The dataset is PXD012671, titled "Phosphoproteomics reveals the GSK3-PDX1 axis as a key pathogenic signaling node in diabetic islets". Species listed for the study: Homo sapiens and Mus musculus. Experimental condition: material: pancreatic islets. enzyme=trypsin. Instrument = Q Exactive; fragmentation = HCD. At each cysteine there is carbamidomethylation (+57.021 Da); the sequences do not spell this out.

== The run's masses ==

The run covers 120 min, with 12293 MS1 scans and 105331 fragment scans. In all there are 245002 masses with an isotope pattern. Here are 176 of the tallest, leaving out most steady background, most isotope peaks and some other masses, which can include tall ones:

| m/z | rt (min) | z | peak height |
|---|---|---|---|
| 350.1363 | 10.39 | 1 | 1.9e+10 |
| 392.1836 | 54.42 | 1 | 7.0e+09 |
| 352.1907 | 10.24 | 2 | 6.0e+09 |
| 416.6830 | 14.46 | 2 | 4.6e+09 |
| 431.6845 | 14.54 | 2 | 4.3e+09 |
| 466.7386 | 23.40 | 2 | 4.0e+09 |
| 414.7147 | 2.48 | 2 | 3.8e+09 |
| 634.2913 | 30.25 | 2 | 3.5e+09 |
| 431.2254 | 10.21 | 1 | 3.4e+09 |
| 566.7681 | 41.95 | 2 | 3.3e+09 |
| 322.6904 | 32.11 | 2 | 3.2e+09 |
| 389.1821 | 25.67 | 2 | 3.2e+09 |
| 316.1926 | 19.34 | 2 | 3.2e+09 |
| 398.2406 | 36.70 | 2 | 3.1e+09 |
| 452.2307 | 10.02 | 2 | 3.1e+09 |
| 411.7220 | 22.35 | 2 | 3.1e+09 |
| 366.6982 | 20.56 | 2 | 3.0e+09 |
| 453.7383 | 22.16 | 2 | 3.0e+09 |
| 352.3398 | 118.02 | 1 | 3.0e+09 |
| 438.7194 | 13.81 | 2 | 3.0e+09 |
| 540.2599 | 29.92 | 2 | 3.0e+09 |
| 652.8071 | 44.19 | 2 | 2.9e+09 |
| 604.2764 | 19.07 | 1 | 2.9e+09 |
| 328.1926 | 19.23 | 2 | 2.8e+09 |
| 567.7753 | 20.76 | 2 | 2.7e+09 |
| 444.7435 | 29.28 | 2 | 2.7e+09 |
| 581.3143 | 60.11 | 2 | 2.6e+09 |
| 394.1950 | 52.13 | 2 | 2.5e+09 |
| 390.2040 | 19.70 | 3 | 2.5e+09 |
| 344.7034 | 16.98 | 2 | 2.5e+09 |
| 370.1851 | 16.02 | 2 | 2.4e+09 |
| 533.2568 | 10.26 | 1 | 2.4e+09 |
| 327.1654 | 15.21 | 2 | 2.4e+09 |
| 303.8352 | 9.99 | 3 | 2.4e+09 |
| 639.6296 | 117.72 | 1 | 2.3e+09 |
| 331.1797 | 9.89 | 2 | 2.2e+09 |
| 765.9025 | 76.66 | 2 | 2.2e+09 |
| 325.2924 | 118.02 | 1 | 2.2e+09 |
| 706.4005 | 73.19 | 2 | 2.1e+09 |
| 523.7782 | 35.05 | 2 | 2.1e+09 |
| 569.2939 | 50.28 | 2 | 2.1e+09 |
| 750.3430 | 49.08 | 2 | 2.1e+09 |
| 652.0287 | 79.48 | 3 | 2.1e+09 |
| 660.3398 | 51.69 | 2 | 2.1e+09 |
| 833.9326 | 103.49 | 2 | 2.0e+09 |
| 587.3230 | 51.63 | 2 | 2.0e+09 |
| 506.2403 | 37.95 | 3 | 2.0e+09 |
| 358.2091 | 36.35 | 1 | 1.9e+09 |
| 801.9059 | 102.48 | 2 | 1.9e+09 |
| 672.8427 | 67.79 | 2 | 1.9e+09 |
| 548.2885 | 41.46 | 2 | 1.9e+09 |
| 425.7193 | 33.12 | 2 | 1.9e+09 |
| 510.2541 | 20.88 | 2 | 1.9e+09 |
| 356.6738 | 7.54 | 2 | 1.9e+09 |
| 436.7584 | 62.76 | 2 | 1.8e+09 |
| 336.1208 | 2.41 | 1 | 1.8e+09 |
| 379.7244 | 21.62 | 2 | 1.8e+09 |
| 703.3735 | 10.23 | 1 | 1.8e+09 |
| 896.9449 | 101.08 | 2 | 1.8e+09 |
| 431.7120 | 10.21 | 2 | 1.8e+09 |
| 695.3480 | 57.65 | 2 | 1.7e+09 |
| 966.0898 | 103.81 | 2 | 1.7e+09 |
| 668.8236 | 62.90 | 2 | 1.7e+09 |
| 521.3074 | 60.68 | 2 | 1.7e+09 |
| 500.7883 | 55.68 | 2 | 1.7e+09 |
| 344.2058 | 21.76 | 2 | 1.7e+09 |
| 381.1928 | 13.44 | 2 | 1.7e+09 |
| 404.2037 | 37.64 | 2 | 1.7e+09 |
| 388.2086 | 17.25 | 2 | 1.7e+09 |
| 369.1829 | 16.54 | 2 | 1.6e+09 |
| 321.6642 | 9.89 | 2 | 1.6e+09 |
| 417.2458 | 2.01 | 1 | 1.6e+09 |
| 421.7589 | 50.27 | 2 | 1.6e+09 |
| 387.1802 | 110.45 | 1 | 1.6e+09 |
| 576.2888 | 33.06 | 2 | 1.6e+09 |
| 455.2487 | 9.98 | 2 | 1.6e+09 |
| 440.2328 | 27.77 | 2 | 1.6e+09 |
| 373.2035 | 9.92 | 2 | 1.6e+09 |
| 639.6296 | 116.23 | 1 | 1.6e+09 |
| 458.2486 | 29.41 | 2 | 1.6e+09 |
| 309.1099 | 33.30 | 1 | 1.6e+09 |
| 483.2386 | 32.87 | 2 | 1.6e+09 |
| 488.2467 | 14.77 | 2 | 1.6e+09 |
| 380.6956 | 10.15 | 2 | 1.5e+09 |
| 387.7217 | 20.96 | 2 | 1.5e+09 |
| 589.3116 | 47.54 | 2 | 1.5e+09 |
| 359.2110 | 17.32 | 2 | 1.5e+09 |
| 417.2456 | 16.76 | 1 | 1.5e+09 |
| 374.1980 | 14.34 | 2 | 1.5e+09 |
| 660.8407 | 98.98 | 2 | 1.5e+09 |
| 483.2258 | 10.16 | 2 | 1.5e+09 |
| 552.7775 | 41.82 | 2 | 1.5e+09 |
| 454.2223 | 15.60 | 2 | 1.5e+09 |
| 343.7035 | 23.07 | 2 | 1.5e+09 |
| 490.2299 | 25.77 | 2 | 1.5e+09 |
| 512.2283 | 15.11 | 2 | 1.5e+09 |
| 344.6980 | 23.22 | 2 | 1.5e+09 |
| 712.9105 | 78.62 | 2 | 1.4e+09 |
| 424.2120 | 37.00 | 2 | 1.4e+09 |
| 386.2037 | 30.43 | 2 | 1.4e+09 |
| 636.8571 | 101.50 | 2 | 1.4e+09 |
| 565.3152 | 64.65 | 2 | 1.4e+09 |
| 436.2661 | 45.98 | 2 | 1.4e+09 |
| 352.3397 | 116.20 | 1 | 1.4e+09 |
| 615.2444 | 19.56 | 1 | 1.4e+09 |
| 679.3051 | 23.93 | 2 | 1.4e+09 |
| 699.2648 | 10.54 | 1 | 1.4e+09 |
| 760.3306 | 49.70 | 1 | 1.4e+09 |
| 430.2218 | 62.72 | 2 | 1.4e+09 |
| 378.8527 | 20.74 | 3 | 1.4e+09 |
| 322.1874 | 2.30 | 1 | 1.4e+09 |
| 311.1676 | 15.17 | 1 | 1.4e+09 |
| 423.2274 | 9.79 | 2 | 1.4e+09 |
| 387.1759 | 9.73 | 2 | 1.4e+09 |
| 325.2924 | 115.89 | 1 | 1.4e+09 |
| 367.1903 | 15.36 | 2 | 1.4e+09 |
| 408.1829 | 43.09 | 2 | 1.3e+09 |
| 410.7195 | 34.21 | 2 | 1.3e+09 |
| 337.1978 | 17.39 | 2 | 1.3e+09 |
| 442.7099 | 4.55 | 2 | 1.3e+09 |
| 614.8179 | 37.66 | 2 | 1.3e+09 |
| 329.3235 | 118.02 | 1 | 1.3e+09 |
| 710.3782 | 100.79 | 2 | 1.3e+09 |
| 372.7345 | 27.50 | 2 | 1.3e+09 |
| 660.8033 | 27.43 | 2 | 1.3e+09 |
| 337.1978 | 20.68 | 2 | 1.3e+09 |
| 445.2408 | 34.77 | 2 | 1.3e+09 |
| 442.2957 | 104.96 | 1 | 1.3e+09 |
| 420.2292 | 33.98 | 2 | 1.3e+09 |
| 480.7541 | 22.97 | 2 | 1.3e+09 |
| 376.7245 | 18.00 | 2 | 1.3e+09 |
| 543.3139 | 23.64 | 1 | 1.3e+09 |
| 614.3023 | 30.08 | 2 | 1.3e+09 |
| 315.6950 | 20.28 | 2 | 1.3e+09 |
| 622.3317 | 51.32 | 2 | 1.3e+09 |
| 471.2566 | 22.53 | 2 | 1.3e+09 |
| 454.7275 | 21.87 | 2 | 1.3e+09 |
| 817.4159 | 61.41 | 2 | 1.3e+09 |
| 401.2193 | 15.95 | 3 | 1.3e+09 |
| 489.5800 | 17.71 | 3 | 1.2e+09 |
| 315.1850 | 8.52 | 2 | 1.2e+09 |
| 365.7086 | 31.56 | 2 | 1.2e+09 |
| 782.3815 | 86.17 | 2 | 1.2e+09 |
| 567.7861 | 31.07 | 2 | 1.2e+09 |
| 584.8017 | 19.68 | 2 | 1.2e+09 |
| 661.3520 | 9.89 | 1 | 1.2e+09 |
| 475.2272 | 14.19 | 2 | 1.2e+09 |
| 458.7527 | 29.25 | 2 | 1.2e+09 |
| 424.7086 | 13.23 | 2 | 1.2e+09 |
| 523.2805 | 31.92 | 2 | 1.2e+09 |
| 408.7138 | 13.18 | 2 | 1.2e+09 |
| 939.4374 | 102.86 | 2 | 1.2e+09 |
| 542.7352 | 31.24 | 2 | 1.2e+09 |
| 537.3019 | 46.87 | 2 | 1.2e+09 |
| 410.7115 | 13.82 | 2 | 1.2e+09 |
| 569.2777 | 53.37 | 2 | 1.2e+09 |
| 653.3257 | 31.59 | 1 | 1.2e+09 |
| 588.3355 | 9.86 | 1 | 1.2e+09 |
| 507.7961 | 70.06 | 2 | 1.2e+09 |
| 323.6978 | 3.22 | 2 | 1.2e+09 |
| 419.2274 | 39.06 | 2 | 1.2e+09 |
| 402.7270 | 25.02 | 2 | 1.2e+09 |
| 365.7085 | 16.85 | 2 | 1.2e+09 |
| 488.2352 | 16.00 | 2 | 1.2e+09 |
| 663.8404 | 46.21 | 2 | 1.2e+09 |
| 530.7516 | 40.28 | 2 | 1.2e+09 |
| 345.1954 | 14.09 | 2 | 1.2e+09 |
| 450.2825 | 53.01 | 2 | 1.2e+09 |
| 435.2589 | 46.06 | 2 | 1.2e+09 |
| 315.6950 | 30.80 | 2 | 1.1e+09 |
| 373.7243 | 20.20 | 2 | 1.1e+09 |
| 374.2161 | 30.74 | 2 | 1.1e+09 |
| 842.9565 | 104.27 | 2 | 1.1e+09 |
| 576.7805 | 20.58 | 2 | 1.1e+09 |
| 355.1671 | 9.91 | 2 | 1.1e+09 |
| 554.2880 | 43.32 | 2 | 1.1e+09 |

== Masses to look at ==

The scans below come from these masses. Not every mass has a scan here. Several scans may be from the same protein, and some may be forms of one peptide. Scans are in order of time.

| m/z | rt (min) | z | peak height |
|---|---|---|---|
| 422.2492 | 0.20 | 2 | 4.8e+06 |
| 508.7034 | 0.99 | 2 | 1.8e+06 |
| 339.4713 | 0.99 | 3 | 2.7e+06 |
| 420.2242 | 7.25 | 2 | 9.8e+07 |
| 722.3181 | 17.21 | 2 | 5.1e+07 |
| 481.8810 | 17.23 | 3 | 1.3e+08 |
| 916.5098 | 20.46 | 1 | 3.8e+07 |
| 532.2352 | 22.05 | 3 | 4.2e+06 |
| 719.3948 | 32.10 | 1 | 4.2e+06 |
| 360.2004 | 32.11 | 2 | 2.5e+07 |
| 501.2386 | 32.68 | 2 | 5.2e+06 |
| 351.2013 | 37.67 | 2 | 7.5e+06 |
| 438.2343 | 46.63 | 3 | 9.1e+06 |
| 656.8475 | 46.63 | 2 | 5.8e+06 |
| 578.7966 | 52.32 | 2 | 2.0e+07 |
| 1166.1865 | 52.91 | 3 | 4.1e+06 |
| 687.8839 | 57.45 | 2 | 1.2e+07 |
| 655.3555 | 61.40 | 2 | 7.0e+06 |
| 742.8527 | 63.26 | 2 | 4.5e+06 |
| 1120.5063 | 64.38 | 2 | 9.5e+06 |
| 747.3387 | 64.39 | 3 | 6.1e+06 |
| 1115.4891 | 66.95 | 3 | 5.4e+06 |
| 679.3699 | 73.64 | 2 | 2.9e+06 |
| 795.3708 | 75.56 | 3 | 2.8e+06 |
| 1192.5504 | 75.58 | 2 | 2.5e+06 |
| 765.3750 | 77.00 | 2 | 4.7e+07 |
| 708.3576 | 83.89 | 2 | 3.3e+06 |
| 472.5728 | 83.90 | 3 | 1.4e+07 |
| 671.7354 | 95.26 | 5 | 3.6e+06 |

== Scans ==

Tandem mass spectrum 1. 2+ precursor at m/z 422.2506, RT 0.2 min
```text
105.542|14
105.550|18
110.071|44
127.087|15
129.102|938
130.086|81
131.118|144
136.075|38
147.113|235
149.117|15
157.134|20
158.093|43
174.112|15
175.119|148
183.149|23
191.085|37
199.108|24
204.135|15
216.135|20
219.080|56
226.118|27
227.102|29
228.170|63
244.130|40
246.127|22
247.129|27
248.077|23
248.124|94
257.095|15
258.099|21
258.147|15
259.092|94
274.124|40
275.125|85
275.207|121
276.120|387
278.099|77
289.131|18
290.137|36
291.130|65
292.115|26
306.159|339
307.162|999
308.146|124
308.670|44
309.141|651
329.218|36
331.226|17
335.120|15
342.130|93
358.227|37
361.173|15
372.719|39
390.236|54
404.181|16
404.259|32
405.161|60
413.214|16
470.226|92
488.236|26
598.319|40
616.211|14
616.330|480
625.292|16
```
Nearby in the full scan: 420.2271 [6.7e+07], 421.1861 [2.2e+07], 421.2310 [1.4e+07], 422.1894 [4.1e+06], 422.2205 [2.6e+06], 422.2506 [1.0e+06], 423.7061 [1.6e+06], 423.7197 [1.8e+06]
Peptide: VKPEDKK (highly likely)
Protein: Microtubule-associated protein 1B (MAP1B, P46821)
Matched peaks: {"129.102": "y1-H2O", "616.330": "y5", "147.113": "y1", "275.207": "y2", "130.086": "y1-NH3", "228.170": "b2", "390.236": "y3", "308.670": "y5²⁺", "598.319": "y5-H2O", "372.719": "y6²⁺"}

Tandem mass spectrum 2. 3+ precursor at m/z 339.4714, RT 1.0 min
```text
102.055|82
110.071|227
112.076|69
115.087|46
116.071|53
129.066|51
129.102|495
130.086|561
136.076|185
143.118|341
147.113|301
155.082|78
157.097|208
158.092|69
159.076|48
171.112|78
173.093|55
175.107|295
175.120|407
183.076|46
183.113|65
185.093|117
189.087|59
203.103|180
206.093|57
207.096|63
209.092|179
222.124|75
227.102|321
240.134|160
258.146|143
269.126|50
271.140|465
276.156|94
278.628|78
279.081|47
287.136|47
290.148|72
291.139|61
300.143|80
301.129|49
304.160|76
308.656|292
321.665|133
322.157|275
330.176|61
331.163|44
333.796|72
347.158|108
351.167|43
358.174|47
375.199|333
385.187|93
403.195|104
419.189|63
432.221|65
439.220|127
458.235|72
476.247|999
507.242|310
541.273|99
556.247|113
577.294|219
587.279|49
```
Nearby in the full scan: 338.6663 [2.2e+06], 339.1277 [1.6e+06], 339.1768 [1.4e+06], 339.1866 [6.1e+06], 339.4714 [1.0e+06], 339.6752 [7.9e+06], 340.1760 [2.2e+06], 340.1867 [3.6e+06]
Peptide: CYHHEDR (highly likely)
Protein: Zinc finger MIZ domain-containing protein 2 (ZMIZ2, Q8NF64) (or a close relative)
Matched peaks: {"175.120": "y1", "110.071": "H immonium", "136.076": "Y immonium", "556.247": "y4", "347.158": "y5²⁺", "102.055": "E immonium", "278.628": "y4²⁺", "290.148": "y2", "333.796": "precursor-NH3³⁺", "158.092": "y1-NH3", "419.189": "y3"}

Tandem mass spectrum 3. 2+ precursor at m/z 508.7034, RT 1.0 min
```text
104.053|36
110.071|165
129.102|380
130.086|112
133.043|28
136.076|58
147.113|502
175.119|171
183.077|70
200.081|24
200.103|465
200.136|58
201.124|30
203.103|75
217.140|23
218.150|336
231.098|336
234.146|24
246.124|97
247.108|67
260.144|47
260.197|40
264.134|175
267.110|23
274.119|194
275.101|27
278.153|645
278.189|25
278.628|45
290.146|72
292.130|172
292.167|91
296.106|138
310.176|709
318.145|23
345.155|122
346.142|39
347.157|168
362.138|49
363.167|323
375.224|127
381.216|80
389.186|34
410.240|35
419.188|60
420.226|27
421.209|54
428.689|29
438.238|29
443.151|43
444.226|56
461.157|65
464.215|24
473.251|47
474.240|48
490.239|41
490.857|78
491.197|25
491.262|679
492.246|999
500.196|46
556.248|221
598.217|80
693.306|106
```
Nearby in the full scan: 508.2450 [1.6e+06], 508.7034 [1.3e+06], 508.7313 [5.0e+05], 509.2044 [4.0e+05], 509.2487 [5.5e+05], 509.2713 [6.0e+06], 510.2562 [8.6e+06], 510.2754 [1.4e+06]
The same neutral mass as scan 2, in a different charge state and at about the same time. The peaks in common include that scan's y1, y2, y3, y4, y4²⁺ and y5²⁺.
Peptide: CYHHEDR (almost certain)
Protein: Zinc finger MIZ domain-containing protein 2 (ZMIZ2, Q8NF64) (or a close relative)
Matched peaks: {"556.248": "y4", "175.119": "y1", "347.157": "y5²⁺", "110.071": "H immonium", "296.106": "a2", "693.306": "y5", "598.217": "b4", "290.146": "y2", "461.157": "b3", "419.188": "y3", "136.076": "Y immonium", "500.196": "precursor-NH3²⁺", "278.628": "y4²⁺", "443.151": "b3-H2O", "428.689": "y6²⁺", "133.043": "a1"}

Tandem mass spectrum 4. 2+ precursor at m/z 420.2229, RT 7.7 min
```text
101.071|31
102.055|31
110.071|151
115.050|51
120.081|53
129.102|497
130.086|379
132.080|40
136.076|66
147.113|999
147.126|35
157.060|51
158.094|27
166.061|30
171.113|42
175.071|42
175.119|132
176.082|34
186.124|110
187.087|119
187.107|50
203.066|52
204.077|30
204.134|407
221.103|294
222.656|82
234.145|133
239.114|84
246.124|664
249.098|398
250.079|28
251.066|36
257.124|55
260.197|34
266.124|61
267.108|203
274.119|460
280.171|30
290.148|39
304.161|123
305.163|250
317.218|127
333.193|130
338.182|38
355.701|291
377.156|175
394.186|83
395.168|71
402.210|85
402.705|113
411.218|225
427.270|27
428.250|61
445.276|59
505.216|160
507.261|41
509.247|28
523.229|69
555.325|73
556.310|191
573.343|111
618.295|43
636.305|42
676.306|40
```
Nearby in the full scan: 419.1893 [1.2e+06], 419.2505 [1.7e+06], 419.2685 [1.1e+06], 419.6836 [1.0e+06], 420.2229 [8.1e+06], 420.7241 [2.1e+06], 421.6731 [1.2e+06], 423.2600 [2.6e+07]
Peptide: EHQQLGK (almost certain)
Protein: Citramalyl-CoA lyase, mitochondrial (CLYBL, Q8N0X4)
Matched peaks: {"147.113": "y1", "129.102": "y1-H2O", "204.134": "y2", "249.098": "b2-H2O", "130.086": "y1-NH3", "355.701": "y6²⁺", "411.218": "precursor-H2O²⁺", "267.108": "b2", "556.310": "y5-NH3", "377.156": "b3-H2O", "505.216": "b4-H2O", "110.071": "H immonium", "317.218": "y3", "186.124": "y2-H2O", "239.114": "a2", "394.186": "internal HQQ", "395.168": "b3", "523.229": "b4", "266.124": "internal HQ", "428.250": "y4-NH3", "445.276": "y4", "257.124": "internal QQ", "187.107": "y2-NH3", "618.295": "b5-H2O", "171.113": "internal LG", "636.305": "b5", "676.306": "b6-NH3", "101.071": "Q immonium", "102.055": "a1"}

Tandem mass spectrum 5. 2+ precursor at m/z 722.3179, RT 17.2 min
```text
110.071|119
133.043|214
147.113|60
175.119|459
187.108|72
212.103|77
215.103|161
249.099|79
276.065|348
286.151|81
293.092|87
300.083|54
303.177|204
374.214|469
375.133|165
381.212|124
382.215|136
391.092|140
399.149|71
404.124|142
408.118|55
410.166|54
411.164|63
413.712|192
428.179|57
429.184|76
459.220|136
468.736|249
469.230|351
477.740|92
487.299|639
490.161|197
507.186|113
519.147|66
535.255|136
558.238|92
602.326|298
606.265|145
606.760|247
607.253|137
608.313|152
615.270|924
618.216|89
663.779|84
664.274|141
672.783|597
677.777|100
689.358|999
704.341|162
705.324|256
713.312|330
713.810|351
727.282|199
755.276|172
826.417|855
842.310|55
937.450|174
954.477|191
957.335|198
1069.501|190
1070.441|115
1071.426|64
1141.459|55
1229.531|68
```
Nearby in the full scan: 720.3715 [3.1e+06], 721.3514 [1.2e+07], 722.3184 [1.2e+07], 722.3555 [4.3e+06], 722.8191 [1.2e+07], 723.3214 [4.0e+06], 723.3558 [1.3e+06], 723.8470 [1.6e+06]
Peptide: VDCDQHSDIAQR (almost certain)
Protein: Endoplasmic reticulum resident protein 44 (ERP44, Q9BS26)
Matched peaks: {"689.358": "y6", "615.270": "y10²⁺", "826.417": "y7", "487.299": "y4", "672.783": "y11²⁺", "374.214": "y3", "175.119": "y1", "469.230": "y8-NH3²⁺", "713.810": "precursor-NH3²⁺", "276.065": "internal DC", "713.312": "precursor-H2O²⁺", "602.326": "y5", "468.736": "y8-H2O²⁺", "606.760": "y10-NH3²⁺", "133.043": "C(cam) immonium", "303.177": "y2", "727.282": "a6", "957.335": "b8", "490.161": "b4", "413.712": "y7²⁺", "954.477": "y8", "1069.501": "y9", "937.450": "y8-NH3", "755.276": "b6", "375.133": "b3", "215.103": "b2", "606.265": "y10-H2O²⁺", "404.124": "internal CDQ", "664.274": "y11-NH3²⁺", "391.092": "internal DCD", "535.255": "y9²⁺", "110.071": "H immonium", "477.740": "y8²⁺", "618.216": "b5", "663.779": "y11-H2O²⁺", "286.151": "y2-NH3", "187.108": "a2", "1229.531": "y10", "519.147": "internal DCDQ", "1141.459": "b10", "842.310": "b7"}

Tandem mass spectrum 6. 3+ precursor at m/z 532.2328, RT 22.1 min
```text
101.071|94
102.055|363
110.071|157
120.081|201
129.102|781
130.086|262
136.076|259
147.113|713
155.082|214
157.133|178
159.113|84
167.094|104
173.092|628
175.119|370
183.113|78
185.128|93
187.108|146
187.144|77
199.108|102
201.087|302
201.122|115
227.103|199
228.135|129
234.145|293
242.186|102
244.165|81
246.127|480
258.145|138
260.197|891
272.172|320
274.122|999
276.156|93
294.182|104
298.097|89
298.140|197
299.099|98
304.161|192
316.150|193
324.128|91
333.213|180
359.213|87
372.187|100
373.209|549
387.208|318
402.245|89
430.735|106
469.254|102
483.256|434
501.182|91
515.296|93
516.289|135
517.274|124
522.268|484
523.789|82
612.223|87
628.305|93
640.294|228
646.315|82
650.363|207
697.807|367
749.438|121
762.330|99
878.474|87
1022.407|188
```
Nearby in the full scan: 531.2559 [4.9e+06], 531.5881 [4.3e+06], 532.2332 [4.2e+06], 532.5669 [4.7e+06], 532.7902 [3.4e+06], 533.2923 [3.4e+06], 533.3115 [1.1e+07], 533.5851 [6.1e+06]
Peptide: AEDAREEEYEPEK (almost certain)
Protein: Microtubule-associated protein 1B (MAP1B, P46821)
Matched peaks: {"129.102": "y1-H2O", "147.113": "y1", "173.092": "a2", "373.209": "y3", "697.807": "y11²⁺", "102.055": "E immonium", "201.087": "b2", "130.086": "y1-NH3", "136.076": "Y immonium", "640.294": "y10²⁺", "187.108": "y3²⁺", "258.145": "y2-H2O", "762.330": "y12²⁺", "276.156": "y2"}

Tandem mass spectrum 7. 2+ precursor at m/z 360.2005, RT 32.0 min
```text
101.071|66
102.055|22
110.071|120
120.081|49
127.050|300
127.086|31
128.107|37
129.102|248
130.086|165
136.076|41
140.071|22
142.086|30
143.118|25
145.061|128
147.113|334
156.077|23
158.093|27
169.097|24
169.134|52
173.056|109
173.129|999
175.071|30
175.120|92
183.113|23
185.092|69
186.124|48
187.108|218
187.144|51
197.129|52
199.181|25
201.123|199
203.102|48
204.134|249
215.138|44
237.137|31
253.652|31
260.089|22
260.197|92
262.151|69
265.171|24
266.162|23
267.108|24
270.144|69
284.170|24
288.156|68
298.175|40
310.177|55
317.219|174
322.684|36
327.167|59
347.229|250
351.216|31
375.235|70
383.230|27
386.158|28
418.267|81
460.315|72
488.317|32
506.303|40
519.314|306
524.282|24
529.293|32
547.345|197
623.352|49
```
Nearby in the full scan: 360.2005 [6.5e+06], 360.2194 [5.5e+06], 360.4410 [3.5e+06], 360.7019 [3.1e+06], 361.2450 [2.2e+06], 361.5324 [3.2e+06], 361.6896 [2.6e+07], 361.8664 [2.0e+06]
Peptide: GDSLSLK (highly likely)
Protein: Double-stranded RNA-specific adenosine deaminase (ADAR, P55265)
Matched peaks: {"147.113": "y1", "347.229": "y3", "129.102": "y1-H2O", "547.345": "y5", "130.086": "y1-NH3", "145.061": "a2", "173.056": "b2", "260.197": "y2", "460.315": "y4", "270.144": "internal SLS-H2O", "288.156": "internal SLS", "322.684": "y6-H2O²⁺", "265.171": "y5-H2O²⁺", "260.089": "b3"}

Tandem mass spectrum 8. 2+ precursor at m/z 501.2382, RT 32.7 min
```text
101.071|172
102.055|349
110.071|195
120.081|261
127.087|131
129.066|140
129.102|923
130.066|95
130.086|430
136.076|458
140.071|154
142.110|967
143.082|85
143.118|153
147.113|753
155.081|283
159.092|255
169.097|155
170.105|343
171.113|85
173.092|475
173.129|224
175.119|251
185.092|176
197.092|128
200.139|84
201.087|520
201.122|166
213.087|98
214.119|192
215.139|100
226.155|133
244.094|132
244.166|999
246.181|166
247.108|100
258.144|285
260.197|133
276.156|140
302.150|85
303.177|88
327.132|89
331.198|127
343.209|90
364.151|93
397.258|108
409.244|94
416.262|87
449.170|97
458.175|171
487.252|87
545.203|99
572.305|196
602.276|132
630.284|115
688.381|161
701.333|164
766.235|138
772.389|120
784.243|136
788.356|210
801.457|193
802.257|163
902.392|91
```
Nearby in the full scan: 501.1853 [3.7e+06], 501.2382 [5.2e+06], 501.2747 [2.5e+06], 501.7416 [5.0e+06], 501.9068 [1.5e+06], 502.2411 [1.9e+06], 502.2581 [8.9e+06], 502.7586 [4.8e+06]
Peptide: VNWDQDPK (almost certain)
Protein: Receptor-interacting serine/threonine-protein kinase 3 (RIPK3, Q9Y572)
Matched peaks: {"244.166": "y2", "129.102": "y1-H2O", "147.113": "y1", "130.086": "y1-NH3", "159.092": "W immonium", "788.356": "y6", "214.119": "b2", "101.071": "Q immonium", "226.155": "y2-H2O", "602.276": "y5", "197.092": "b2-NH3", "545.203": "internal WDQD", "902.392": "y7", "487.252": "y4"}

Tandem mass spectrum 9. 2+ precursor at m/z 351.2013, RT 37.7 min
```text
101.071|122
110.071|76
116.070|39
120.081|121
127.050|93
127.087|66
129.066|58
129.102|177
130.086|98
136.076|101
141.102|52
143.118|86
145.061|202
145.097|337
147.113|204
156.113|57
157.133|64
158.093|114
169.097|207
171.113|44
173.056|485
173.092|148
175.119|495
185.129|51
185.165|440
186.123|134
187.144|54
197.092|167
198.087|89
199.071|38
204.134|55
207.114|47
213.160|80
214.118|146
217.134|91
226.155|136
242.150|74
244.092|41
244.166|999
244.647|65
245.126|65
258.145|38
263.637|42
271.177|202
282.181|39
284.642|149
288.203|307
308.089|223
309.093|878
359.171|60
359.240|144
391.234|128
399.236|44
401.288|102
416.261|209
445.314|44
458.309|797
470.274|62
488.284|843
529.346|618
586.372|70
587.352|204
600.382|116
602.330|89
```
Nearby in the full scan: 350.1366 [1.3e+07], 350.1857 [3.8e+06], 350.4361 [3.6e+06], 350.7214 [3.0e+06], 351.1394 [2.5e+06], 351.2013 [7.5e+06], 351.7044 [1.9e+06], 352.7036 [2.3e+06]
Peptide: DGAGLLR (almost certain)
Protein: Citramalyl-CoA lyase, mitochondrial (CLYBL, Q8N0X4)
Matched peaks: {"458.309": "y4", "529.346": "y5", "175.119": "y1", "173.056": "b2", "288.203": "y2", "145.061": "a2", "271.177": "y2-NH3", "158.093": "y1-NH3", "401.288": "y3", "242.150": "internal AGL", "586.372": "y6", "244.092": "b3"}

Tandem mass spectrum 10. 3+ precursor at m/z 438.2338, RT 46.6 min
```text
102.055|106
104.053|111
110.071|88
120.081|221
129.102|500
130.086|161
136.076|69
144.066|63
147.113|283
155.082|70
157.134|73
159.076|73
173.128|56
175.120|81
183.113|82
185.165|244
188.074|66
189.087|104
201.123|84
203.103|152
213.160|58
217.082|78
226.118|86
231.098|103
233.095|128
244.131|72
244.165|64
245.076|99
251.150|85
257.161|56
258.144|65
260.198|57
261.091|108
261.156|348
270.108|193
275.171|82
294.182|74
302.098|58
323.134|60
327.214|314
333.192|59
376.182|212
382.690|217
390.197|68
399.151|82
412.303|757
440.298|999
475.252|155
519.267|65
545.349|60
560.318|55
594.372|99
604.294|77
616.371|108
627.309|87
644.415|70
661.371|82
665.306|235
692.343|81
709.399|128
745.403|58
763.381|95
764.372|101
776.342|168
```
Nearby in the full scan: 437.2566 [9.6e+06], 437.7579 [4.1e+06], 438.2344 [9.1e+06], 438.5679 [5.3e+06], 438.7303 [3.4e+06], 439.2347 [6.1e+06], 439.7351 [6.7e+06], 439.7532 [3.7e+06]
Peptide: RLGLPGDEVDNK (almost certain)
Protein: DNA-dependent protein kinase catalytic subunit (PRKDC, P78527)
Matched peaks: {"440.298": "b4", "412.303": "a4", "129.102": "y1-H2O", "261.156": "y2", "327.214": "b3", "147.113": "y1", "376.182": "y3", "270.108": "internal PGD", "776.342": "y7", "130.086": "y1-NH3", "475.252": "y4", "709.399": "b7", "102.055": "E immonium", "594.372": "b6", "399.151": "internal PGDE", "604.294": "y5", "244.131": "y2-NH3", "302.098": "internal GDE"}

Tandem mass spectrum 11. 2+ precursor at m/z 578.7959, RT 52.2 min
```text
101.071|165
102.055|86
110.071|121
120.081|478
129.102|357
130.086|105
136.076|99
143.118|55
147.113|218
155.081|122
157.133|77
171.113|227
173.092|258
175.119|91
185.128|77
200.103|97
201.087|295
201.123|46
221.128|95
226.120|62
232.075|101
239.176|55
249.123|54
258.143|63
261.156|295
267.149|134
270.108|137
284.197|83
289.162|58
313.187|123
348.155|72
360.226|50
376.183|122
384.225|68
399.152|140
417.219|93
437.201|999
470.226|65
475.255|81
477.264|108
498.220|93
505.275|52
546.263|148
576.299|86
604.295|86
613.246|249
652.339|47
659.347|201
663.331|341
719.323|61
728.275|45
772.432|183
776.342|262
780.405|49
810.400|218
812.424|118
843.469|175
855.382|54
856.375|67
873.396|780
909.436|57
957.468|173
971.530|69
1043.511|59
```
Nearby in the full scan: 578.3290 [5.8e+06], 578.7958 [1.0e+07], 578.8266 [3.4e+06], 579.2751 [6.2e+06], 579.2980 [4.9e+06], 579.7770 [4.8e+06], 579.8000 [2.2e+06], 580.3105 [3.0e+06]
Relative to scan 10, the neutral mass is about 156.10 Da lighter. Recurring here: scan 10's y1, y2, y3, y4, y5 and y7. Shifted by that mass: that scan's b3 to 171.113 (b2 here), b4 to 284.197 (b3 here).
Peptide: LGLPGDEVDNK (almost certain)
Protein: DNA-dependent protein kinase catalytic subunit (PRKDC, P78527)
Matched peaks: {"437.201": "y8²⁺", "873.396": "y8", "129.102": "y1-H2O", "261.156": "y2", "776.342": "y7", "613.246": "internal PGDEVD", "171.113": "b2", "147.113": "y1", "399.152": "internal PGDE", "270.108": "internal PGD", "376.183": "y3", "130.086": "y1-NH3", "498.220": "internal PGDEV", "102.055": "E immonium", "604.295": "y5", "284.197": "b3", "475.255": "y4", "856.375": "y8-NH3", "719.323": "y6", "1043.511": "y10", "143.118": "a2", "855.382": "y8-H2O"}

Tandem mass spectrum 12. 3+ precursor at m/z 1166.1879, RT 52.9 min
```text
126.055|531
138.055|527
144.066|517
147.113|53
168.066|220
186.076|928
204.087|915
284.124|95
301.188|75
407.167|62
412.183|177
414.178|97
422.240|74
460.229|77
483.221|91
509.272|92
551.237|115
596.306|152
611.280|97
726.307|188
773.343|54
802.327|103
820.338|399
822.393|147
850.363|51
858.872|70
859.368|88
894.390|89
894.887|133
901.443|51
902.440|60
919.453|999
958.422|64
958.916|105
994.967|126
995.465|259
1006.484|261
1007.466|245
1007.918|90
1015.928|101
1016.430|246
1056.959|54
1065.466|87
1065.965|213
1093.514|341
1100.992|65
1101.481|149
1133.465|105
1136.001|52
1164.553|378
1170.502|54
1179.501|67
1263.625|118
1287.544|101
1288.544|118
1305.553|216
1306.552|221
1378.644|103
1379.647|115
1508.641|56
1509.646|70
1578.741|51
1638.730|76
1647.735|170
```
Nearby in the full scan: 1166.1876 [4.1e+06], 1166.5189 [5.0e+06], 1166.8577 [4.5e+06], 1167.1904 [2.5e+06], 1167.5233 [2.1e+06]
Peptide: no confident match

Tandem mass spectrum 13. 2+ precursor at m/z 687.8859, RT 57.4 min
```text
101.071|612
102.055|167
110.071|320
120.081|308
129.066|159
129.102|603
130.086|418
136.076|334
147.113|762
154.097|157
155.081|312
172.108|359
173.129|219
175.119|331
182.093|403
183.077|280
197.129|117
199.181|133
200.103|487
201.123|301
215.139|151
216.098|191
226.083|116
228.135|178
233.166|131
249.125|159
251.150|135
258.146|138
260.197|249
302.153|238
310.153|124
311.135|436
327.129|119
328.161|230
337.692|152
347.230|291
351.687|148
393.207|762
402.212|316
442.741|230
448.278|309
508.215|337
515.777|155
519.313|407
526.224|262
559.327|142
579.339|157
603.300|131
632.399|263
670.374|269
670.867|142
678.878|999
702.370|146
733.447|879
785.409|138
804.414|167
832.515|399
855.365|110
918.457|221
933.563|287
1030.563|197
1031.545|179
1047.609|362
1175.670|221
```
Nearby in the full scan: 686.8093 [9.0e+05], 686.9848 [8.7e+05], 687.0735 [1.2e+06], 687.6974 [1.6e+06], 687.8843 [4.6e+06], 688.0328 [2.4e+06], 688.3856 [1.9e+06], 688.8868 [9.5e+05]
Peptide: QAQNTVTLATSIK (almost certain)
Protein: Citramalyl-CoA lyase, mitochondrial (CLYBL, Q8N0X4)
Matched peaks: {"678.878": "precursor-H2O²⁺", "733.447": "y7", "147.113": "y1", "101.071": "a1", "129.102": "y1-H2O", "200.103": "b2", "311.135": "b3-NH3", "130.086": "y1-NH3", "519.313": "y5", "182.093": "b2-H2O", "832.515": "y8", "1047.609": "y10", "172.108": "a2", "448.278": "y4", "201.123": "internal TV", "347.230": "y3", "933.563": "y9", "183.077": "b2-NH3", "632.399": "y6", "526.224": "b5-NH3", "260.197": "y2", "328.161": "b3", "1175.670": "y11", "173.129": "internal TV-CO", "216.098": "internal NT", "215.139": "internal TL", "310.153": "b3-H2O", "197.129": "internal TL-H2O"}

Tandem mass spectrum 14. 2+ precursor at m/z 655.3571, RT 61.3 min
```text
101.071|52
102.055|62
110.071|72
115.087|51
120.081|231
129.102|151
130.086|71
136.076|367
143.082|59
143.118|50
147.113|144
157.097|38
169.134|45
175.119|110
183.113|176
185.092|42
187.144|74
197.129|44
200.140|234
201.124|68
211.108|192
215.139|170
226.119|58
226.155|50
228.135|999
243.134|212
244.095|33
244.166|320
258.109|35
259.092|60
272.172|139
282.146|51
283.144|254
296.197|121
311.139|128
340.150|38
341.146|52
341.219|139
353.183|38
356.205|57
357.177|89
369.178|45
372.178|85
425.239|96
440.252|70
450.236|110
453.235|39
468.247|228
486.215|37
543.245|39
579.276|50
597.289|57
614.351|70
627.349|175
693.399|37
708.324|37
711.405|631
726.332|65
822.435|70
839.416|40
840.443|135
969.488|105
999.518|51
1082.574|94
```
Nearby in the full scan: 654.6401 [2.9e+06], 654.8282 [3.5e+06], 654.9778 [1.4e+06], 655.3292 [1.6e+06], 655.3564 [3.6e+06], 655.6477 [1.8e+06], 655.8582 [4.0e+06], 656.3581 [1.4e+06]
Peptide: LNLEEPPSSVPK (almost certain)
Protein: Receptor-interacting serine/threonine-protein kinase 3 (RIPK3, Q9Y572)
Matched peaks: {"228.135": "b2", "711.405": "y7", "244.166": "y2", "200.140": "a2", "468.247": "internal PPSSV", "243.134": "internal LE", "211.108": "b2-NH3", "215.139": "internal LE-CO", "129.102": "y1-H2O", "147.113": "y1", "341.219": "b3", "840.443": "y8", "969.488": "y9", "1082.574": "y10", "357.177": "internal NLE", "372.178": "internal LEE", "130.086": "y1-NH3", "822.435": "y8-H2O", "614.351": "y6", "102.055": "E immonium", "259.092": "internal EE", "356.205": "y7²⁺", "282.146": "internal PPS", "226.155": "y2-H2O", "369.178": "internal PPSS", "169.134": "internal VP-CO", "197.129": "internal VP", "185.092": "internal PS", "453.235": "b4-NH3", "157.097": "internal PS-CO", "693.399": "y7-H2O"}

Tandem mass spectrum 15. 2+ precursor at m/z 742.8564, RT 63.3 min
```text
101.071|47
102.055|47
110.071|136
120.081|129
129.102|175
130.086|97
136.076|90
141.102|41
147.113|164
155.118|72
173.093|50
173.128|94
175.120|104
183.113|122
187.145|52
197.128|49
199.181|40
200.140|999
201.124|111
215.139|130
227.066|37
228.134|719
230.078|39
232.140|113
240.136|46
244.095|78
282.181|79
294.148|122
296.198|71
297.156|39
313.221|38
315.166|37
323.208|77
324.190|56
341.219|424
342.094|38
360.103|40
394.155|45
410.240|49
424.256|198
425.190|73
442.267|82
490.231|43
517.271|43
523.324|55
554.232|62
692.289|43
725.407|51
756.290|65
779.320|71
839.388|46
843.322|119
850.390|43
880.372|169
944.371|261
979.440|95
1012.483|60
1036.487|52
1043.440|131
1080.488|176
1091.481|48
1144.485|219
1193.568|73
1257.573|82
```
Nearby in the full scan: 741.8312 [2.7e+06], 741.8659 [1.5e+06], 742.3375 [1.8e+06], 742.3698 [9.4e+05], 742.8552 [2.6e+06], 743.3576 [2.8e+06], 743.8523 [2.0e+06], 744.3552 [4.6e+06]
Peptide: NLLTVTSSDEMM(+15.99)K (highly likely)
Protein: DNA-dependent protein kinase catalytic subunit (PRKDC, P78527)
Matched peaks: {"200.140": "a2", "228.134": "b2", "341.219": "b3", "944.371": "y8", "1144.485": "y10", "424.256": "b4-H2O", "1080.488": "y10-CH4SO", "129.102": "y1-H2O", "880.372": "y8-CH4SO", "147.113": "y1", "1043.440": "y9", "215.139": "internal LT", "183.113": "internal TV-H2O", "294.148": "y2", "843.322": "y7", "201.124": "internal TV", "130.086": "y1-NH3", "979.440": "y9-CH4SO", "173.128": "internal TV-CO", "1257.573": "y11", "442.267": "b4", "323.208": "b3-H2O", "425.190": "y3", "1193.568": "y11-CH4SO", "779.320": "y7-CH4SO", "756.290": "y6", "554.232": "y4", "324.190": "b3-NH3", "523.324": "b5-H2O", "187.145": "internal LT-CO", "197.128": "internal LT-H2O", "102.055": "E immonium", "490.231": "y4-CH4SO", "692.289": "y6-CH4SO", "313.221": "a3"}

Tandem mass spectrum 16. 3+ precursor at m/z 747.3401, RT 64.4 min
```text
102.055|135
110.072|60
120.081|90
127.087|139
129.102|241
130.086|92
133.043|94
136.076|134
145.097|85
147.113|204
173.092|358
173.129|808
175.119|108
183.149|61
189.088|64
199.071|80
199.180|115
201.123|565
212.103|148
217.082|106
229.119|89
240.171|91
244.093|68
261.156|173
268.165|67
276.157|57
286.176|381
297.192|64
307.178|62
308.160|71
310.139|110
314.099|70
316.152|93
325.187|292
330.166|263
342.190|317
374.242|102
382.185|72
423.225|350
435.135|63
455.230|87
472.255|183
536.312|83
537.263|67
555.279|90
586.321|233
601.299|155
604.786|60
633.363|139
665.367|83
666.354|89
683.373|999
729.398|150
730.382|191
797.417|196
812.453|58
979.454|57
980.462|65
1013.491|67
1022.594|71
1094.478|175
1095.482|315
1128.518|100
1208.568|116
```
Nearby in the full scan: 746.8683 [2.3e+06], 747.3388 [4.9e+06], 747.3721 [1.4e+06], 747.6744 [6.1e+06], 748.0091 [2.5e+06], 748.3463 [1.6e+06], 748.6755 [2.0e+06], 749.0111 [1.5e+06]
Peptide: SLEYCSTASIDSENPPDLNK (almost certain)
Protein: DNA-dependent protein kinase catalytic subunit (PRKDC, P78527)
Matched peaks: {"683.373": "y6", "173.129": "a2", "201.123": "b2", "173.092": "internal TA", "423.225": "internal PPDL", "342.190": "y6²⁺", "330.166": "b3", "129.102": "y1-H2O", "586.321": "y5", "147.113": "y1", "797.417": "y7", "1094.478": "b10-H2O", "261.156": "y2", "212.103": "internal NP", "102.055": "E immonium", "136.076": "Y immonium", "310.139": "internal PPD", "217.082": "internal SE", "374.242": "y3", "1128.518": "y10", "133.043": "C(cam) immonium", "316.152": "internal SID", "130.086": "y1-NH3", "229.119": "internal ID", "145.097": "internal TA-CO", "665.367": "y6-H2O", "199.071": "internal SE-H2O", "244.093": "internal EN", "537.263": "internal PPDLN", "1013.491": "y9", "189.088": "internal ST"}

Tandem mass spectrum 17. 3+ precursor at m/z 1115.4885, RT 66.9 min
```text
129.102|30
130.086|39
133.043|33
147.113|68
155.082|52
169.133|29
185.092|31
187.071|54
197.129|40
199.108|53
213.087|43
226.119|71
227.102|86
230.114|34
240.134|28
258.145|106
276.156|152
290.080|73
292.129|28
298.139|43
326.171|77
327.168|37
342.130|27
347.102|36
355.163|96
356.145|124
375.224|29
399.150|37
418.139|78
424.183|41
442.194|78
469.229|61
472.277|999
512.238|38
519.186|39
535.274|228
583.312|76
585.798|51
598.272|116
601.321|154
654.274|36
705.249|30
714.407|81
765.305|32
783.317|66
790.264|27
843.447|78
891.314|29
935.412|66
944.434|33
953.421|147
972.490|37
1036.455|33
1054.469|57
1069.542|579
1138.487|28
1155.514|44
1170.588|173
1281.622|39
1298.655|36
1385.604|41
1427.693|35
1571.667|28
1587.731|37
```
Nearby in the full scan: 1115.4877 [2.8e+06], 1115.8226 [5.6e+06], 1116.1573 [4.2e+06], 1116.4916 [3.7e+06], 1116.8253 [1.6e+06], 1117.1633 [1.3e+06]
Peptide: GPAESPDEGITTTEGEGECEQTPEELEPVEK (almost certain)
Protein: Microtubule-associated protein 1B (MAP1B, P46821)
Matched peaks: {"472.277": "y4", "1069.542": "y9", "535.274": "y9²⁺", "1170.588": "y10", "601.321": "y5", "276.156": "y2", "953.421": "b10", "356.145": "internal PEE", "598.272": "internal PEELE", "258.145": "y2-H2O", "355.163": "b4", "227.102": "internal PE", "714.407": "y6", "418.139": "internal CEQ", "442.194": "b5", "843.447": "y7", "326.171": "internal EPV", "583.312": "y5-H2O", "290.080": "internal EC", "226.119": "b3", "147.113": "y1", "935.412": "b10-H2O", "783.317": "b8", "469.229": "internal PEEL", "1054.469": "b11", "187.071": "internal EG", "199.108": "internal TP", "155.082": "b2", "585.798": "y10²⁺", "1155.514": "b12", "213.087": "internal PD", "298.139": "internal PAE", "424.183": "b5-H2O", "1385.604": "b14", "197.129": "internal PV", "1281.622": "y11-NH3", "519.186": "internal CEQT", "130.086": "y1-NH3", "512.238": "internal PDEGI", "327.168": "a4", "399.150": "internal PDEG", "972.490": "y8", "1587.731": "y13", "347.102": "internal GEC", "654.274": "b7", "1298.655": "y11", "1427.693": "y12", "230.114": "internal QT", "1036.455": "b11-H2O", "133.043": "C(cam) immonium", "765.305": "b8-H2O", "185.092": "internal SP", "129.102": "y1-H2O", "375.224": "y3", "169.133": "internal PV-CO", "1571.667": "b16", "342.130": "internal PDE"}

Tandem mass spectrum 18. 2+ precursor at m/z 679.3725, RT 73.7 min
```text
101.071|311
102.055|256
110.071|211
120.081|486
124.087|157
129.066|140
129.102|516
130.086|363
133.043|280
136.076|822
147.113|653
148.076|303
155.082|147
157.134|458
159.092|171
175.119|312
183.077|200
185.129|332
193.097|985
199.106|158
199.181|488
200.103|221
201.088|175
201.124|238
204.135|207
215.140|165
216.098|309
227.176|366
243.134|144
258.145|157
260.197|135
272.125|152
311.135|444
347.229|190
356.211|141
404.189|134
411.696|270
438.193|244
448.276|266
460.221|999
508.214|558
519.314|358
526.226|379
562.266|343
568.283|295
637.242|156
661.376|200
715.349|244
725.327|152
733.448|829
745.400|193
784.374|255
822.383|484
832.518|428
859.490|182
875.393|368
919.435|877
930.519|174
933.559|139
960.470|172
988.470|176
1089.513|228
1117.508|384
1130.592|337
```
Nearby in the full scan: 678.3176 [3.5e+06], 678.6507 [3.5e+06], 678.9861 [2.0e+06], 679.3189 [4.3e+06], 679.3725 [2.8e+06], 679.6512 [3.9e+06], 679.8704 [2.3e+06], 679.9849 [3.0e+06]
Relative to scan 13, this peptide measures about 17.03 Da lighter. Recurring here: that scan's y1, y2, y3, y4, y5, y7, y8 and y9. Moved by the same mass: that scan's b2 to 183.077, b3 to 311.135.
Peptide: (-17.03)-QAQNTVTLATSIK (almost certain)
Protein: Citramalyl-CoA lyase, mitochondrial (CLYBL, Q8N0X4)
Matched peaks: {"733.448": "y7", "147.113": "y1", "508.214": "b5-H2O", "129.102": "y1-H2O", "311.135": "b3", "832.518": "y8", "526.226": "b5", "130.086": "y1-NH3", "519.314": "y5", "101.071": "Q immonium", "448.276": "y4", "183.077": "b2", "347.229": "y3", "155.082": "a2", "933.559": "y9", "260.197": "y2"}

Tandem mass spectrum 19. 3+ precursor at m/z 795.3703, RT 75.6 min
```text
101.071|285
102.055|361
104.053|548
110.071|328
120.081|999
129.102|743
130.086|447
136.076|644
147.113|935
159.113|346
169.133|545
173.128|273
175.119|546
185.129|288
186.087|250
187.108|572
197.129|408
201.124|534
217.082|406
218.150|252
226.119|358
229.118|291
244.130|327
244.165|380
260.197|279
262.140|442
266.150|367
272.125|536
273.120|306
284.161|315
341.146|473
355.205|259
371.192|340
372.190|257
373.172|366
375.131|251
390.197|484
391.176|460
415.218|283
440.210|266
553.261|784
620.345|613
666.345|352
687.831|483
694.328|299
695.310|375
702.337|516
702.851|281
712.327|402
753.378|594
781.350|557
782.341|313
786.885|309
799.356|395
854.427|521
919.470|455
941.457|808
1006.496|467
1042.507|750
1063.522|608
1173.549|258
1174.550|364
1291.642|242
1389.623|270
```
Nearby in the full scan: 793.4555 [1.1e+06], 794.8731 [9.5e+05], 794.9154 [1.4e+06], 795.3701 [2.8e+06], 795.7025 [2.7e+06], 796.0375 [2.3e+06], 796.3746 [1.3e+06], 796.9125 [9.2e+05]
Peptide: QGSPDQVSPVSEMTSTSLYQDK (almost certain)
Protein: Microtubule-associated protein 1B (MAP1B, P46821)
Matched peaks: {"147.113": "y1", "941.457": "y8", "553.261": "y4", "1042.507": "y9", "129.102": "y1-H2O", "136.076": "Y immonium", "753.378": "y6", "187.108": "internal VS", "781.350": "b8-H2O", "104.053": "M immonium", "169.133": "internal PV-CO", "201.124": "internal SL", "854.427": "y7", "390.197": "y3", "341.146": "internal PDQ", "130.086": "y1-NH3", "262.140": "y2", "197.129": "internal PV", "217.082": "internal SE", "712.327": "b7", "799.356": "b8", "695.310": "y12²⁺", "266.150": "internal VSP-H2O", "373.172": "y3-NH3", "1174.550": "y10 M+1", "102.055": "E immonium", "666.345": "y5", "159.113": "internal VS-CO", "371.192": "internal SPVS", "244.130": "y2-H2O", "284.161": "internal VSP", "273.120": "b3", "101.071": "a1", "173.128": "internal SL-CO", "1389.623": "y12", "1173.549": "y10", "372.190": "y3-H2O", "186.087": "b2"}

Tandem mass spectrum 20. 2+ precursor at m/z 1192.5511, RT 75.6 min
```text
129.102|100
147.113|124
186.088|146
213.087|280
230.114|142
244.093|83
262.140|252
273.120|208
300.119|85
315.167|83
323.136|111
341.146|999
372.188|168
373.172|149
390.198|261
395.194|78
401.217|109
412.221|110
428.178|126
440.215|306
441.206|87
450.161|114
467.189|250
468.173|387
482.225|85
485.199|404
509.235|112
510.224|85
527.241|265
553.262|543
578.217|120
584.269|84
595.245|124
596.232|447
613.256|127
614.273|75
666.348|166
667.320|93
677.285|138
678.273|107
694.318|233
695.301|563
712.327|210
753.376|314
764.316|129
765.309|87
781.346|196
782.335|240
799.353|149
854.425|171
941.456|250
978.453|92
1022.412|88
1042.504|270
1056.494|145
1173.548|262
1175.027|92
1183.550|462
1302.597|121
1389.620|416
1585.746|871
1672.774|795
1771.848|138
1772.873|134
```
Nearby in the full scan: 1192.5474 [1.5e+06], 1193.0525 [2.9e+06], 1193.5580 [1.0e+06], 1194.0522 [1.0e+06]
Same neutral mass as scan 19, at another charge and at about the same time. Shared peaks include scan 19's y4, y5, y6, y7, y8, y9, y10 and y12.
Peptide: QGSPDQVSPVSEMTSTSLYQDK (almost certain)
Protein: Microtubule-associated protein 1B (MAP1B, P46821)
Matched peaks: {"341.146": "internal PDQ", "1585.746": "y14", "1672.774": "y15", "553.262": "y4", "1183.550": "precursor-H2O²⁺", "596.232": "b6-NH3", "1389.620": "y12", "485.199": "b5", "468.173": "b5-NH3", "753.376": "y6", "440.215": "internal PDQV", "213.087": "internal PD", "1042.504": "y9", "1173.548": "y10", "390.198": "y3", "262.140": "y2", "467.189": "b5-H2O", "941.456": "y8", "782.335": "b8-NH3", "694.318": "b7-H2O", "712.327": "b7", "273.120": "b3", "781.346": "b8-H2O", "854.425": "y7", "372.188": "y3-H2O", "666.348": "y5", "373.172": "y3-NH3", "799.353": "b8", "186.088": "b2", "1056.494": "y19²⁺", "1771.848": "y16", "613.256": "b6", "428.178": "internal SPDQ", "147.113": "y1", "595.245": "b6-H2O", "1302.597": "y11", "412.221": "internal QVSP", "129.102": "y1-H2O", "978.453": "b10-NH3", "300.119": "internal SPD", "315.167": "internal QVS", "244.093": "internal DQ"}

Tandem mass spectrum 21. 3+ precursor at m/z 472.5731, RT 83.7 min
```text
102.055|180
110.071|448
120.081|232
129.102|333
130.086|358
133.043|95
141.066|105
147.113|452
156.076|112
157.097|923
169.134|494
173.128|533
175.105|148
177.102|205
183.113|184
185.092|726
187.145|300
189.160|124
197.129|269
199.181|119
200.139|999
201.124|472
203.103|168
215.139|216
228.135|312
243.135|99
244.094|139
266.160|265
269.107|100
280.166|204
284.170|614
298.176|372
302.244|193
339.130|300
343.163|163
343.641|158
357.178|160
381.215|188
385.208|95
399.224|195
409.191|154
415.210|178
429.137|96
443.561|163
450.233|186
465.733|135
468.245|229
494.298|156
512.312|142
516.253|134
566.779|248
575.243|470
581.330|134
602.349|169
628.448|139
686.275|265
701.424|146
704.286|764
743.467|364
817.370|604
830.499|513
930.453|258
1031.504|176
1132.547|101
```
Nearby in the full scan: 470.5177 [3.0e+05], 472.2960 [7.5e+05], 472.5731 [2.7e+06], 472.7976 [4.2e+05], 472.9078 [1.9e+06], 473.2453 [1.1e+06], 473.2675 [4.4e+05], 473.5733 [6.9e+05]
Peptide: SPVTTLLECMHK (almost certain)
Protein: Double-stranded RNA-specific adenosine deaminase (ADAR, P55265)
Matched peaks: {"157.097": "a2", "704.286": "y5", "185.092": "b2", "284.170": "y2", "817.370": "y6", "173.128": "internal VT-CO", "169.134": "internal PV-CO", "201.124": "internal VT", "575.243": "y4", "147.113": "y1", "110.071": "H immonium", "298.176": "internal PVT", "130.086": "y1-NH3", "129.102": "y1-H2O", "187.145": "internal TL-CO", "197.129": "internal PV", "266.160": "y2-H2O", "686.275": "y5-H2O", "930.453": "y7", "566.779": "y9²⁺", "468.245": "b5-H2O", "215.139": "internal TL", "280.166": "internal PVT-H2O", "399.224": "internal PVTT", "183.113": "internal VT-H2O", "102.055": "E immonium", "415.210": "y3", "1031.504": "y8", "203.103": "internal TT", "443.561": "y11³⁺", "343.641": "y5-H2O²⁺", "409.191": "y6²⁺", "465.733": "y7²⁺", "581.330": "b6-H2O", "516.253": "y8²⁺", "1132.547": "b10", "269.107": "internal MH", "243.135": "internal LE", "429.137": "internal CMH", "133.043": "C(cam) immonium", "385.208": "b4"}

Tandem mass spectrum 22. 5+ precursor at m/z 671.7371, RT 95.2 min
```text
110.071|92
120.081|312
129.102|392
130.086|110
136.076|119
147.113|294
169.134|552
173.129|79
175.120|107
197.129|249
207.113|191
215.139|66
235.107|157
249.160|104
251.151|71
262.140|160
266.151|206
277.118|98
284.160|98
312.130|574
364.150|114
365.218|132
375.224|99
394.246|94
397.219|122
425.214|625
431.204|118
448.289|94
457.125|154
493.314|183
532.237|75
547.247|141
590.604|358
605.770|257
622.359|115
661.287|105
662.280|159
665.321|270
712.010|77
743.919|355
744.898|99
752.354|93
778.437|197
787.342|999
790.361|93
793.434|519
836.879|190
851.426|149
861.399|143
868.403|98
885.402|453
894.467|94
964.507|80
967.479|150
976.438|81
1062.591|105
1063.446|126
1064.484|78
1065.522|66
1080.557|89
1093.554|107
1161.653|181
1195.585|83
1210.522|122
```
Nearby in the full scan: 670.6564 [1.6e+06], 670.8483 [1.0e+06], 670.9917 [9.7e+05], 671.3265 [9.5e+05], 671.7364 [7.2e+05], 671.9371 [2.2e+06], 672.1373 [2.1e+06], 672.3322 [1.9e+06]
Peptide: SSHLPTEVIEKPPAVPVSFEFSDAKDENER (almost certain)
Protein: Microtubule-associated protein 1B (MAP1B, P46821)
Matched peaks: {"787.342": "y13²⁺", "425.214": "b4", "312.130": "b3", "169.134": "internal VP-CO", "793.434": "b15²⁺", "885.402": "y15²⁺", "590.604": "y15³⁺", "120.081": "F immonium", "605.770": "y10²⁺", "197.129": "internal VP", "266.151": "internal PPA", "207.113": "internal SF-CO", "836.879": "y14²⁺", "662.280": "y5", "235.107": "internal SF", "851.426": "b8", "861.399": "y7", "547.247": "y4", "365.218": "internal PPAV", "397.219": "a4", "1210.522": "y10", "431.204": "y7²⁺", "364.150": "internal SFE", "175.120": "y1", "1093.554": "b10", "661.287": "y11-H2O²⁺", "277.118": "internal FE", "284.160": "internal PVS", "394.246": "internal KPPA", "752.354": "b7", "790.361": "y6", "110.071": "H immonium", "976.438": "y8", "964.507": "b9", "712.010": "y19³⁺", "532.237": "y9²⁺", "251.151": "internal HL"}

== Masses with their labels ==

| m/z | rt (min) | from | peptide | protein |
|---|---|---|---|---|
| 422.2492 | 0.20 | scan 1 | VKPEDKK | MAP1B |
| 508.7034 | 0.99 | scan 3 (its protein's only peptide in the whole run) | CYHHEDR | ZMIZ2 (or a close relative) (rests on one peptide) |
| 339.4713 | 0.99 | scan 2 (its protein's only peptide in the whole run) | CYHHEDR | ZMIZ2 (or a close relative) (rests on one peptide) |
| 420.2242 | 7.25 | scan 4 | EHQQLGK | CLYBL |
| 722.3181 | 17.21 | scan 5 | VDCDQHSDIAQR | ERP44 |
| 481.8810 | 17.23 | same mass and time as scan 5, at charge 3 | VDCDQHSDIAQR | ERP44 |
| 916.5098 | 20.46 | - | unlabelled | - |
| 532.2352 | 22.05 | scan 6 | AEDAREEEYEPEK | MAP1B |
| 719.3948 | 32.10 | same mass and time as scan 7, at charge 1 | GDSLSLK | ADAR |
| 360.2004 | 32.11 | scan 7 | GDSLSLK | ADAR |
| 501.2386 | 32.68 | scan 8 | VNWDQDPK | RIPK3 |
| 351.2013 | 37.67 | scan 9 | DGAGLLR | CLYBL |
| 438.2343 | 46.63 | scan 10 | RLGLPGDEVDNK | PRKDC |
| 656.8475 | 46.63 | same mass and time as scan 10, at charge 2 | RLGLPGDEVDNK | PRKDC |
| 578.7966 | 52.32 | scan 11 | LGLPGDEVDNK | PRKDC |
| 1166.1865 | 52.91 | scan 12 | unlabelled | - |
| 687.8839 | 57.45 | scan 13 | QAQNTVTLATSIK | CLYBL |
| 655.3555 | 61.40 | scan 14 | LNLEEPPSSVPK | RIPK3 |
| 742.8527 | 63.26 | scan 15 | NLLTVTSSDEMM(+15.99)K | PRKDC |
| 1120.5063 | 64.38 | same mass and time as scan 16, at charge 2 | SLEYCSTASIDSENPPDLNK | PRKDC |
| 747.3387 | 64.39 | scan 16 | SLEYCSTASIDSENPPDLNK | PRKDC |
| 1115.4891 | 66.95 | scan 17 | GPAESPDEGITTTEGEGECEQTPEELEPVEK | MAP1B |
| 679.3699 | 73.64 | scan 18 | (-17.03)-QAQNTVTLATSIK | CLYBL |
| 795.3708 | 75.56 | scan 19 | QGSPDQVSPVSEMTSTSLYQDK | MAP1B |
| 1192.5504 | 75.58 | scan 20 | QGSPDQVSPVSEMTSTSLYQDK | MAP1B |
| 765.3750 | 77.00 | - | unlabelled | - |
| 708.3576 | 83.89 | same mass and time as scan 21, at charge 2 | SPVTTLLECMHK | ADAR |
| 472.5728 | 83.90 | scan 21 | SPVTTLLECMHK | ADAR |
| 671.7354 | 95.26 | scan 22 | SSHLPTEVIEKPPAVPVSFEFSDAKDENER | MAP1B |

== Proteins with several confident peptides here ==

- Scans 1, 6, 17, 19, 20 and 22: 5 peptides of Microtubule-associated protein 1B (MAP1B, P46821). These scans cover residues 644-650, 887-917, 1026-1038, 1345-1374 and 1436-1457 of its 2468 residues.
- Scans 4, 9, 13 and 18: 3 peptides of Citramalyl-CoA lyase, mitochondrial (CLYBL, Q8N0X4). These scans cover residues 250-256, 303-309 and 326-338 of its 340 residues.
- Scans 7 and 21: 2 peptides of Double-stranded RNA-specific adenosine deaminase (ADAR, P55265). These scans cover residues 614-625 and 896-902 of its 1226 residues.
- Scans 8 and 14: 2 peptides of Receptor-interacting serine/threonine-protein kinase 3 (RIPK3, Q9Y572). These scans cover residues 82-89 and 352-363 of its 518 residues.
- Scans 10, 11, 15 and 16: 4 peptides of DNA-dependent protein kinase catalytic subunit (PRKDC, P78527). These scans cover residues 869-881, 2704-2715 and 3010-3029 of its 4128 residues.